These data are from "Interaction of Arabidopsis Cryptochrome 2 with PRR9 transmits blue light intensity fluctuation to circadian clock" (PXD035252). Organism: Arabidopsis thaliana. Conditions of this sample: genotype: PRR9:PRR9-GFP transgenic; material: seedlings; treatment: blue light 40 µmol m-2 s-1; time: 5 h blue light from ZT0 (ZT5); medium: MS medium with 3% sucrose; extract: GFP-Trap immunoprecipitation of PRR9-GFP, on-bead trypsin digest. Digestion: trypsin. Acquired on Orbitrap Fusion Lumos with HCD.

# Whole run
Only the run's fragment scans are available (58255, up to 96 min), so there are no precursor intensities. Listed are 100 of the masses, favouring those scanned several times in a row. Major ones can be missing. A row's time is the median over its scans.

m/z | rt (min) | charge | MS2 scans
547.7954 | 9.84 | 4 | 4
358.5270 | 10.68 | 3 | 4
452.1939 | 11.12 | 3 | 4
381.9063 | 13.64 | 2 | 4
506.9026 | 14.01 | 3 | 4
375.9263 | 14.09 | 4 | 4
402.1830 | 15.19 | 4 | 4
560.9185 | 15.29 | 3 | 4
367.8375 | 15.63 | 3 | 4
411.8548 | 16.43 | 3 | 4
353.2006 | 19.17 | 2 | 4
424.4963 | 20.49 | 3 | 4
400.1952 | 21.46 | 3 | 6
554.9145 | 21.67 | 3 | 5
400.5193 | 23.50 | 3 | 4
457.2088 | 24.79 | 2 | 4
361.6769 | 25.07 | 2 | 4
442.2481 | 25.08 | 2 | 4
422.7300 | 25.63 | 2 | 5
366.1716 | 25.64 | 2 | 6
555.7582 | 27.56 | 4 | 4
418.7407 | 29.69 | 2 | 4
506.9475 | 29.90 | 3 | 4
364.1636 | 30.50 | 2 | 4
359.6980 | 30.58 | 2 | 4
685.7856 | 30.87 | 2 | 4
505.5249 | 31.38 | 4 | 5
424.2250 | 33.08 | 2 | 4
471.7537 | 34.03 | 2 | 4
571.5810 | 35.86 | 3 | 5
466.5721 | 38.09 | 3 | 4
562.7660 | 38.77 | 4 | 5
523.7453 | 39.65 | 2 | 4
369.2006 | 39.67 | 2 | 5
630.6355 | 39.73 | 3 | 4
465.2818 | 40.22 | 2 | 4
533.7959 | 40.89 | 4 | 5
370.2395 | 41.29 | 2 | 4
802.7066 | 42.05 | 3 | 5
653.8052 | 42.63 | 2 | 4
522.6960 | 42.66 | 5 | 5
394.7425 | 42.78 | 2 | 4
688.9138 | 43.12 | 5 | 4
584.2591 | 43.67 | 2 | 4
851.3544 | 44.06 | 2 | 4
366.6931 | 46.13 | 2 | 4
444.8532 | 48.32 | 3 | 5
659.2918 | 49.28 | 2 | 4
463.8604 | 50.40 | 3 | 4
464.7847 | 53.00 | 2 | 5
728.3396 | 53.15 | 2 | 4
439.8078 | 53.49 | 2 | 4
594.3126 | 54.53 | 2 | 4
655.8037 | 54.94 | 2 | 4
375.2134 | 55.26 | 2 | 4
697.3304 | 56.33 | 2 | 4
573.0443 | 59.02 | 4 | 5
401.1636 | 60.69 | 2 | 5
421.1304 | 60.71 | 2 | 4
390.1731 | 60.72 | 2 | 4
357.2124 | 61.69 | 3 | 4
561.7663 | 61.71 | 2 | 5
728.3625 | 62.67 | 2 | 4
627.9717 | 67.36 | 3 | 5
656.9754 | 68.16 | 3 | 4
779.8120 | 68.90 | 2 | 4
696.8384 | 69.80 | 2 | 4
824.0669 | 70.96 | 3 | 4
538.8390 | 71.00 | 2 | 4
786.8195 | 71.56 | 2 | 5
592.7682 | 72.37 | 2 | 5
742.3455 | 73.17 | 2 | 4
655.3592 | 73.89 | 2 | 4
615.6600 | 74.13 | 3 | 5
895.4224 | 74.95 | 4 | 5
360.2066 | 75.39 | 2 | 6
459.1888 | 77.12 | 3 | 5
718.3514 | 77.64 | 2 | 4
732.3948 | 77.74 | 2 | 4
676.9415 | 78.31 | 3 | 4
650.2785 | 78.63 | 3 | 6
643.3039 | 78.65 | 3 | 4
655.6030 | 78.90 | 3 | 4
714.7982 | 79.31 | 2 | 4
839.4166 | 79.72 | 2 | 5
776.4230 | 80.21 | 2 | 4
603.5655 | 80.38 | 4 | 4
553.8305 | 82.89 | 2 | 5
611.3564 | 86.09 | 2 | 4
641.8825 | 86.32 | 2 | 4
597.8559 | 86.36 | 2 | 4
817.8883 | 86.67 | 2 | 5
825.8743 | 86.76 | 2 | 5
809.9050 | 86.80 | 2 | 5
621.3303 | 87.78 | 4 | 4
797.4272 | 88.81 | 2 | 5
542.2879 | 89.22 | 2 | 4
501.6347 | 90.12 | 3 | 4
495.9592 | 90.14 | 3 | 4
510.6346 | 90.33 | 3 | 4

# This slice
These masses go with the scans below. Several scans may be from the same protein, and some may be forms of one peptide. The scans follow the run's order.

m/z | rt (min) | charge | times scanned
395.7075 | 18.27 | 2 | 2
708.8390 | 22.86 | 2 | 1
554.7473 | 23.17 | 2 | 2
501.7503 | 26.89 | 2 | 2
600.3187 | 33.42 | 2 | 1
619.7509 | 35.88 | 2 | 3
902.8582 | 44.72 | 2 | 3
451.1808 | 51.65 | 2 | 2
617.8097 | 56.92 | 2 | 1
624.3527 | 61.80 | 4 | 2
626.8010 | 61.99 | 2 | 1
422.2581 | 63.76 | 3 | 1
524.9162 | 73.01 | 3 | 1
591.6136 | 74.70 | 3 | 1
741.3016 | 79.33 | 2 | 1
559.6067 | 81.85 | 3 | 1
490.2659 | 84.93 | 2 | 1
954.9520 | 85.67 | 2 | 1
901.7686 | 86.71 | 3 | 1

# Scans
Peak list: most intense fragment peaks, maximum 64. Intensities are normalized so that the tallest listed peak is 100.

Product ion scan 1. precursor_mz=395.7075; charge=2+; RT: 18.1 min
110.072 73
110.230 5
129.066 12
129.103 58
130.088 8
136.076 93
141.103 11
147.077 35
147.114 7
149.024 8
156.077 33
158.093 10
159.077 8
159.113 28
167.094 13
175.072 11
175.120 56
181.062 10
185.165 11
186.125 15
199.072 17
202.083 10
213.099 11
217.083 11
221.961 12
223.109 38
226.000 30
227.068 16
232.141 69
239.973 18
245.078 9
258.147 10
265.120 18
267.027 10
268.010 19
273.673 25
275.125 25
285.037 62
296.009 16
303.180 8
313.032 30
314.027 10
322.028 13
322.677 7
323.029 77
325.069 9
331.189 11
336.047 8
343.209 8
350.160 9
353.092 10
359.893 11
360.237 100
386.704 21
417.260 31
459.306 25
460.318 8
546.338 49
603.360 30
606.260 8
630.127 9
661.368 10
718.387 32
Best hit: none found

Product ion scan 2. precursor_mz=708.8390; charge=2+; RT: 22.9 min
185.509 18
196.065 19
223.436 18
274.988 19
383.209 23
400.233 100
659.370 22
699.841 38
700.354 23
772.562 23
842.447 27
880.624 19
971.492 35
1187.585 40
Best hit: QTSEENNTLPQR [probable, 90%]
Peak assignments: 383.209: y3-17, 400.233: y3, 699.841: p-18^2+, 842.447: y7, 971.492: y8, 1187.585: y10

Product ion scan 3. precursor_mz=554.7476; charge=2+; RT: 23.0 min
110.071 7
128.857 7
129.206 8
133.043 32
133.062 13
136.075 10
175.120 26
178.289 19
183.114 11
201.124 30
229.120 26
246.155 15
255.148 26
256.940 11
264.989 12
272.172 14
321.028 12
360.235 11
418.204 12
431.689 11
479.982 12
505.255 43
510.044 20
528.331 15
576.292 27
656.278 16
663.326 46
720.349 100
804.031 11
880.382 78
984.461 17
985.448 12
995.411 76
Best hit: IDC(cam)GSAC(cam)VAR [confident, 99%]
Peak assignments: 133.043: imm. C(cam), 175.120: y1, 201.124: a2, 229.120: b2, 246.155: y2, 431.689: y8-18^2+, 505.255: y4, 576.292: y5, 663.326: y6, 720.349: y7, 880.382: y8, 995.411: y9

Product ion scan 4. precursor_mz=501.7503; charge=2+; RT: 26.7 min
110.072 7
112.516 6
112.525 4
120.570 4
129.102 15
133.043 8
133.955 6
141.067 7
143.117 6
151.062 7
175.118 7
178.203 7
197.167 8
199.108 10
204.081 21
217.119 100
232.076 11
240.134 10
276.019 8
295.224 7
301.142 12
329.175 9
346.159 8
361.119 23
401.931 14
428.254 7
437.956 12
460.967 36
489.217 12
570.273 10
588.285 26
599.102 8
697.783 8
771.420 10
Best hit: C(cam)AEKVPTPT [confident, 98%]
Peak assignments: 133.043: a1, 199.108: y2-18, 204.081: a2, 217.119: y2, 232.076: b2, 361.119: b3, 428.254: internal AEKV, 489.217: b4, 570.273: b5-18, 588.285: b5, 771.420: y7

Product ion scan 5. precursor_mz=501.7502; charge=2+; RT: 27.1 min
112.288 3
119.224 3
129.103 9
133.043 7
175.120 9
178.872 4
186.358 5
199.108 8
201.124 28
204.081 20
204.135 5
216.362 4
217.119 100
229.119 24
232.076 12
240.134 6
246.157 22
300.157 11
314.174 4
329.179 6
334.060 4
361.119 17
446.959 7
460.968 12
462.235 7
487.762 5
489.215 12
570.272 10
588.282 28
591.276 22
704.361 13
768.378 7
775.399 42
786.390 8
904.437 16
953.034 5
The same precursor as scan 4 and at about the same time. Shared peaks include that scan's b2, b3, b4, b5 and y2.
Best hit: C(cam)AEKVPTPT [confident, 99%]
Peak assignments: 133.043: a1, 199.108: y2-18, 204.081: a2, 217.119: y2, 232.076: b2, 300.157: y3-18, 361.119: b3, 489.215: b4, 570.272: b5-18, 588.282: b5, 768.378: b7-18, 786.390: b7

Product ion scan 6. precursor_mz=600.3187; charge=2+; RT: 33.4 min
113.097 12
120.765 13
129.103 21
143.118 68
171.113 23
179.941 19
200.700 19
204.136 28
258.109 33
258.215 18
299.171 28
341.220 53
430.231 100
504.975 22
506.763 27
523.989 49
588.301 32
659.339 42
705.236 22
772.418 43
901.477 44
Best hit: AVQELASAPEGK [confident, 99%]
Peak assignments: 129.103: y1-18, 143.118: a2, 171.113: b2, 204.136: y2, 258.109: internal QE, 299.171: b3, 430.231: y4, 588.301: y6, 659.339: y7, 772.418: y8, 901.477: y9

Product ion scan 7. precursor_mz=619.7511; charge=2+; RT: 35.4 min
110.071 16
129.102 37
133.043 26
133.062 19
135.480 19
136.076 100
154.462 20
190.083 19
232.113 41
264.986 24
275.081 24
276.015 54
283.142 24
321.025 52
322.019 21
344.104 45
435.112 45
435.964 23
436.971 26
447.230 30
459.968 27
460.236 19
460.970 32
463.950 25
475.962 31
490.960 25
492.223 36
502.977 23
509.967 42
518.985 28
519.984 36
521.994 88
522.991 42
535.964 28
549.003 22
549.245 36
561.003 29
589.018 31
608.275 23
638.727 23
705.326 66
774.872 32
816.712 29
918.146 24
Best hit: C(cam)NC(cam)VPPGTYGN [confident, 99%]
Peak assignments: 133.043: a1, 133.062: y1, 136.076: imm. Y, 190.083: y2, 275.081: b2, 435.112: b3, 608.275: y6, 705.326: y7

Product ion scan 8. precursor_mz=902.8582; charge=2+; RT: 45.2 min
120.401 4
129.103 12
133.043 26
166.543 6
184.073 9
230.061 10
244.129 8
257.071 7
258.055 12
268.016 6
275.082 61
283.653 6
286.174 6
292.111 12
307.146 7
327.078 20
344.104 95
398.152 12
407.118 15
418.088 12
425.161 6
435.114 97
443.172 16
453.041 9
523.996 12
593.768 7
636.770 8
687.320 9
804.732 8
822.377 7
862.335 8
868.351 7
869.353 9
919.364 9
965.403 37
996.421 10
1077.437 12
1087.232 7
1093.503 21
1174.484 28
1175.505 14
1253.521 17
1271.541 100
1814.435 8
Compared with scan 7, this peptide measures about 566.21 Da heavier. Shared peaks include that scan's b2 and b3. Moved by the same mass: scan 7's y6 to 1174.484 (y10 here), y7 to 1271.541 (y11 here).
Best hit: C(cam)NC(cam)VPPGTYGNYDKC(cam) [confident, 99%]
Peak assignments: 133.043: a1, 244.129: internal DK, 257.071: b2-18, 258.055: b2-17, 275.082: b2, 307.146: y2, 407.118: a3, 418.088: b3-17, 435.114: b3, 868.351: b8-18, 919.364: y7, 1077.437: y9, 1174.484: y10, 1253.521: y11-18, 1271.541: y11

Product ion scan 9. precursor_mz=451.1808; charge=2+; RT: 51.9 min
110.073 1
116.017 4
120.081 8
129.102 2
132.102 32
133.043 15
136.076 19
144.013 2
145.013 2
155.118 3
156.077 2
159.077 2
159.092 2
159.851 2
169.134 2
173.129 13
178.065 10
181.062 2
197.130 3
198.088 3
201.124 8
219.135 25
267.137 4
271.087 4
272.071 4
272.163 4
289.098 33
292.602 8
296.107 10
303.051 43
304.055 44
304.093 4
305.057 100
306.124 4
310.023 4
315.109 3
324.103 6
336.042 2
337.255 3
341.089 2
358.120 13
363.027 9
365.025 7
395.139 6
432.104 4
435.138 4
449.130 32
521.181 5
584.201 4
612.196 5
Best hit: C(cam)QC(cam)YASL [confident, 98%]
Peak assignments: 132.102: y1, 133.043: a1, 136.076: imm. Y, 201.124: y2-18, 219.135: y2, 271.087: b2-18, 272.071: b2-17, 272.163: y3-18, 289.098: b2, 395.139: internal C(cam)YA, 432.104: b3-17, 449.130: b3, 584.201: a4, 612.196: b4

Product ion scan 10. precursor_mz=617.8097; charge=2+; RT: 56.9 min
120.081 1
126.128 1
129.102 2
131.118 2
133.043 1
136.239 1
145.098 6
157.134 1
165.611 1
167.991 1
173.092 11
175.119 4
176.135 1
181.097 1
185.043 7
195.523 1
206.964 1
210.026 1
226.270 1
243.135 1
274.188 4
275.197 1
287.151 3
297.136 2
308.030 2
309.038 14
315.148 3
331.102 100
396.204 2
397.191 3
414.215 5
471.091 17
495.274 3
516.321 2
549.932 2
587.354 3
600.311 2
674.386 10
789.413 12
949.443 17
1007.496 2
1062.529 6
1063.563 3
Best hit: TALC(cam)DSALEVR [confident, 99%]
Peak assignments: 133.043: imm. C(cam), 145.098: a2, 173.092: b2, 175.119: y1, 274.188: y2, 516.321: y4, 587.354: y5, 674.386: y6, 789.413: y7, 949.443: y8, 1062.529: y9

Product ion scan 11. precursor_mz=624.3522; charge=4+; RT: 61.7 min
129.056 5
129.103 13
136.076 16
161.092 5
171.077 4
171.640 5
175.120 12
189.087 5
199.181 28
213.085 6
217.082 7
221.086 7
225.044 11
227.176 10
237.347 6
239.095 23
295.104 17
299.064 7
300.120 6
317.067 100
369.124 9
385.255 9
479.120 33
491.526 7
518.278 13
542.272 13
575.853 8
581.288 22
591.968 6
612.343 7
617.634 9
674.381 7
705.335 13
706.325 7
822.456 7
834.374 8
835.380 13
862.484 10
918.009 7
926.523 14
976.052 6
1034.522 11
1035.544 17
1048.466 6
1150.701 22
Best hit: LITSEVQDQTTKPIAGEGLKPIR [probable, 90%]
Peak assignments: 175.120: y1, 199.181: a2, 227.176: b2, 385.255: y3, 575.853: y11^2+, 862.484: y16^2+, 918.009: y17-17^2+, 926.523: y17^2+, 976.052: y18^2+, 1150.701: y11

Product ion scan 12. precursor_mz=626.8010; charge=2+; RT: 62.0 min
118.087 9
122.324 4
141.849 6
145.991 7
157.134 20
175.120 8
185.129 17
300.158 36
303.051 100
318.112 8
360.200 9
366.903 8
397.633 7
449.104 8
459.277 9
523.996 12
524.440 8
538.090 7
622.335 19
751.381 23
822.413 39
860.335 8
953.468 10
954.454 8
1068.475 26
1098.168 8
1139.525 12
Best hit: LADMAEYVGQR [confident, 99%]
Peak assignments: 157.134: a2, 175.120: y1, 185.129: b2, 300.158: b3, 318.112: internal ADM, 360.200: y3, 459.277: y4, 622.335: y5, 751.381: y6, 822.413: y7, 953.468: y8, 1068.475: y9, 1139.525: y10

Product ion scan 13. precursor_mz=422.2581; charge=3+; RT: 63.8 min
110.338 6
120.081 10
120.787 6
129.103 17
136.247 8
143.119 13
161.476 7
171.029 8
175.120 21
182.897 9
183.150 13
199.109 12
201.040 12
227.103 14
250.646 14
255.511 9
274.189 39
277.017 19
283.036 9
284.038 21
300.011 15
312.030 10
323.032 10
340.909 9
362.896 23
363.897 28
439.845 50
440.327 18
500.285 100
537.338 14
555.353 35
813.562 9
Best hit: KVLVDPIPEVR [confident, 98%]
Peak assignments: 175.120: y1, 199.109: internal PE-28, 227.103: internal PE, 250.646: y4^2+, 274.189: y2, 440.327: b4, 500.285: y4, 537.338: b5-18, 555.353: b5

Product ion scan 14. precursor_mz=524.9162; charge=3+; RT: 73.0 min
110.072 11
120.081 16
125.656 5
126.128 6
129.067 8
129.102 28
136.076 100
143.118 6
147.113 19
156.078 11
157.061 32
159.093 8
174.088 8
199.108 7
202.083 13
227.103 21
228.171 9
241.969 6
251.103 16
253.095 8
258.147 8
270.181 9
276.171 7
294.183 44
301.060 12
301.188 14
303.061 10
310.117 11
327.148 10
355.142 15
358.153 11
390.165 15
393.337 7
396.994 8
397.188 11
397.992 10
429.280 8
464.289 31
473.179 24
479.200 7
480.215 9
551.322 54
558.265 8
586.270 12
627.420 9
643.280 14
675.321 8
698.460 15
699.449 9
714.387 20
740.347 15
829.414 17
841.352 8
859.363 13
Best hit: YGHDLGTDYSGIFK [confident, 99%]
Peak assignments: 110.072: imm. H, 120.081: imm. F, 129.102: y1-18, 136.076: imm. Y, 147.113: y1, 251.103: internal YS, 253.095: internal HD, 258.147: internal SGI, 276.171: y2-18, 294.183: y2, 310.117: internal GHD, 358.153: b3, 464.289: y4, 473.179: b4, 551.322: y5, 586.270: b5, 643.280: b6, 714.387: y6, 829.414: y7, 841.352: b8-18, 859.363: b8

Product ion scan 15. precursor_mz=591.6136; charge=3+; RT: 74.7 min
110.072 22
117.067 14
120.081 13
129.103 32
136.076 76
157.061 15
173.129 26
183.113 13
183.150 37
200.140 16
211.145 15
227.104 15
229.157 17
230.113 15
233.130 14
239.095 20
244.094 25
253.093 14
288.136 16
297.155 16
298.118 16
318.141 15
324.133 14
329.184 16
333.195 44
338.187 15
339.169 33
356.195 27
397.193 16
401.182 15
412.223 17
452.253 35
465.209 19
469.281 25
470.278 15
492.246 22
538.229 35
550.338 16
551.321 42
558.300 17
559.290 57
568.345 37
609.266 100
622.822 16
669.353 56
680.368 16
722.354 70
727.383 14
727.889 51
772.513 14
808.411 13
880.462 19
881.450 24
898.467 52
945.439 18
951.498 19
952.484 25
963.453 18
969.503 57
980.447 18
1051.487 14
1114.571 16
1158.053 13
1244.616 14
Best hit: (cam)-DLHDAIASGNYPEWK [possible, 45%]; alternatively DLH(cam)DAIASGNYPEWK [unlikely, 25%]
The doubt is over which residue is modified.
Peak assignments under the best match: 110.072: imm. H, 129.103: y1-18, 136.076: imm. Y, 324.133: internal HDA, 329.184: internal IASG, 333.195: y2, 538.229: b4, 559.290: y4, 609.266: b5, 722.354: b6, 980.447: y8, 1051.487: b10

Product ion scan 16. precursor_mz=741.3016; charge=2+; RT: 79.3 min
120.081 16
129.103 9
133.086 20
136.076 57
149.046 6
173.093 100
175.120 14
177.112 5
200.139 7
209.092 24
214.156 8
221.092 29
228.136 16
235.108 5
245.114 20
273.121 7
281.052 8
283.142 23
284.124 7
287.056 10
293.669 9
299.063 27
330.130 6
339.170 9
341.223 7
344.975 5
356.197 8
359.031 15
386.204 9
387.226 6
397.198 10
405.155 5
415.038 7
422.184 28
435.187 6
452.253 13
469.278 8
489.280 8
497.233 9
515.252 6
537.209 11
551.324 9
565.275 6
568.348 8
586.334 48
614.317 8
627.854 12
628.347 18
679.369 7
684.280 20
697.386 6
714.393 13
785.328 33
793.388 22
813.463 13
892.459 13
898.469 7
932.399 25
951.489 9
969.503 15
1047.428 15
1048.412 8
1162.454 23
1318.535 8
Best hit: YGVDDFTFDSC(cam)R [confident, 99%]
Peak assignments: 120.081: imm. F, 136.076: imm. Y, 175.120: y1, 221.092: b2, 330.130: internal VDD, 405.155: y3-17, 422.184: y3, 435.187: b4, 537.209: y4, 684.280: y5, 785.328: y6, 932.399: y7, 1047.428: y8, 1162.454: y9, 1318.535: y11

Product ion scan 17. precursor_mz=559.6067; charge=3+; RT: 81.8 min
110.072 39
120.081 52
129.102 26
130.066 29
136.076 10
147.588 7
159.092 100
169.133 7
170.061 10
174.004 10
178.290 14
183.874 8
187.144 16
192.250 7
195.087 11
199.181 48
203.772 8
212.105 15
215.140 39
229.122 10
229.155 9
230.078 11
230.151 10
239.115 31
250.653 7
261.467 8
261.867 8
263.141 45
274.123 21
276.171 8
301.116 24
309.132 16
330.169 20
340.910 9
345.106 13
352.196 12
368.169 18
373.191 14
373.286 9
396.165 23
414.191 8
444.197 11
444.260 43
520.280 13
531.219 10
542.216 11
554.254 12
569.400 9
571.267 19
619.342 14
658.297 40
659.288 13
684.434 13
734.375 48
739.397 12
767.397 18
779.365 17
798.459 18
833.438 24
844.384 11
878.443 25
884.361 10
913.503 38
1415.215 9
Best hit: KEYVVDVWSGNHPF [confident, 99%]
Peak assignments: 110.072: imm. H, 120.081: imm. F, 136.076: imm. Y, 159.092: imm. W, 230.151: a2, 263.141: y2, 309.132: internal GNH, 373.191: internal VWS, 396.165: internal SGNH, 520.280: b4, 571.267: y5, 619.342: b5, 658.297: y6, 734.375: b6, 833.438: b7, 844.384: y7

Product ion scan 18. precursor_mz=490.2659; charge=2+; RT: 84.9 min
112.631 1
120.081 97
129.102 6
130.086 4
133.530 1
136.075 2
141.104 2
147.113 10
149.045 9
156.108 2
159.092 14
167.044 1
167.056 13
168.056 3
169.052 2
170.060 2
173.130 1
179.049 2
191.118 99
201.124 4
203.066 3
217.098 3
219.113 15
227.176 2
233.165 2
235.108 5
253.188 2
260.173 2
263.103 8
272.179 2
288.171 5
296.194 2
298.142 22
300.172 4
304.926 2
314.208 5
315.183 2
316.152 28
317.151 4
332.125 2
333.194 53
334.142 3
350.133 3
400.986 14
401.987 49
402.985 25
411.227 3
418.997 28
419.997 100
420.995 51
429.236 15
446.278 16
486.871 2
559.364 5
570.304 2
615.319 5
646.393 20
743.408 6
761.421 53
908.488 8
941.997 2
Best hit: AFDSLLWK [confident, 99%]
Peak assignments: 120.081: imm. F, 129.102: y1-18, 130.086: y1-17, 147.113: y1, 159.092: imm. W, 173.130: internal SL-28, 191.118: a2, 201.124: internal SL, 203.066: internal DS, 219.113: b2, 227.176: internal LL, 235.108: internal FD-28, 263.103: internal FD, 298.142: internal DSL-18, 300.172: internal LW, 314.208: internal SLL, 315.183: y2-18, 316.152: internal DSL, 332.125: internal FDS-18, 333.194: y2, 334.142: b3, 350.133: internal FDS, 429.236: internal DSLL, 446.278: y3, 559.364: y4, 646.393: y5, 743.408: y6-18, 761.421: y6, 908.488: y7

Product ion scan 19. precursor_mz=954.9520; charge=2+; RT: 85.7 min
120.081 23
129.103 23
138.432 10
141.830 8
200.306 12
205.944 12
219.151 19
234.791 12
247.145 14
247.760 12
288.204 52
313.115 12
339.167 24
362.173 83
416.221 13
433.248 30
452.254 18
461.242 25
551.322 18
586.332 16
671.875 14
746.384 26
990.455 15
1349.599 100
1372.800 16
Best hit: VFDVVPFDEDQGTGDLR [probable, 90%]
Peak assignments: 120.081: imm. F, 219.151: a2, 247.145: b2, 288.204: y2, 362.173: b3, 433.248: a4, 461.242: b4, 746.384: y7, 990.455: y9, 1349.599: y12

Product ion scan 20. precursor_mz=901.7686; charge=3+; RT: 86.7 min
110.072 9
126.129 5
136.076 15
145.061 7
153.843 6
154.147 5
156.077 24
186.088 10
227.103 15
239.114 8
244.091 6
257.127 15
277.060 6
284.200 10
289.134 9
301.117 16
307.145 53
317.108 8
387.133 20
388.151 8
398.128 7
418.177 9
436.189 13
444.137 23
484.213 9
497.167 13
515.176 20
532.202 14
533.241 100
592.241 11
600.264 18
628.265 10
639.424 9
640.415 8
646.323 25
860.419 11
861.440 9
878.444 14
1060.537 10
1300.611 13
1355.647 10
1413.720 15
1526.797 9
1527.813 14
Best hit: GSSDNALIGLYQEGTHTVVDIPEC(cam)K [probable, 90%]
Peak assignments: 110.072: imm. H, 136.076: imm. Y, 145.061: b2, 186.088: internal NA, 227.103: internal PE, 239.114: internal TH, 284.200: internal LIG, 289.134: y2-18, 301.117: internal DNA, 307.145: y2, 317.108: internal SDN, 387.133: internal PEC(cam), 418.177: y3-18, 436.189: y3, 444.137: b5-17, 515.176: b6-17, 532.202: b6, 533.241: y4, 628.265: b7-17, 646.323: y5, 860.419: y7, 1060.537: y9, 1355.647: y12

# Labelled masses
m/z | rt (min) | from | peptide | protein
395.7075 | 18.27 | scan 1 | not assigned | -
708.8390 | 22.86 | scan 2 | QTSEENNTLPQR | At3g27180 (B3DNP3)
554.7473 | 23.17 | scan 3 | IDC(cam)GSAC(cam)VAR | GASA1
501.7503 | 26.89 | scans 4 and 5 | C(cam)AEKVPTPT | CAT3
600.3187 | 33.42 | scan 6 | AVQELASAPEGK | ILA
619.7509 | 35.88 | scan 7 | C(cam)NC(cam)VPPGTYGN | GASA1
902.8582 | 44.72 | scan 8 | C(cam)NC(cam)VPPGTYGNYDKC(cam) | GASA1
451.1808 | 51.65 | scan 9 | C(cam)QC(cam)YASL | GASA1
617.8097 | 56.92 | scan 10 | TALC(cam)DSALEVR | ILA
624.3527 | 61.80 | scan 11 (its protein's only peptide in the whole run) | LITSEVQDQTTKPIAGEGLKPIR | At1g80180 (rests on one peptide)
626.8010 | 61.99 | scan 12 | LADMAEYVGQR | At3g01570
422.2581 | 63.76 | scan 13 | KVLVDPIPEVR | ILA
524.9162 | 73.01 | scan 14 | YGHDLGTDYSGIFK | ILA
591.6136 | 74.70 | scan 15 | (cam)-DLHDAIASGNYPEWK (only a guess) | CAT3, if the peptide is right
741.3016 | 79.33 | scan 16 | YGVDDFTFDSC(cam)R | At3g27180 (B3DNP3)
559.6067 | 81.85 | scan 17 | KEYVVDVWSGNHPF | RPL31
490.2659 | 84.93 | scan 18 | AFDSLLWK | At3g27180 (B3DNP3)
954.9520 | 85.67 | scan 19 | VFDVVPFDEDQGTGDLR | At3g27180 (B3DNP3)
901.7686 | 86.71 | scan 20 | GSSDNALIGLYQEGTHTVVDIPEC(cam)K | At3g27180 (B3DNP3)

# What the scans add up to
- Scans 2, 16, 18, 19 and 20: 5 peptides of At3g27180 (At3g27180, B3DNP3). These scans cover residues 81-92, 106-130, 149-165, 280-287 and 430-441 of its 518 residues.
- Scans 3, 7, 8 and 9: 4 peptides of Gibberellin-regulated protein 1 (GASA1, P46689). These scans cover residues 38-47 and 68-88 of its 98 residues.
- Scans 6, 10, 13 and 14: 4 peptides of Protein ILITYHIA (ILA, F4I893). These scans cover residues 472-483, 1186-1199, 1694-1704 and 2040-2050 of its 2696 residues.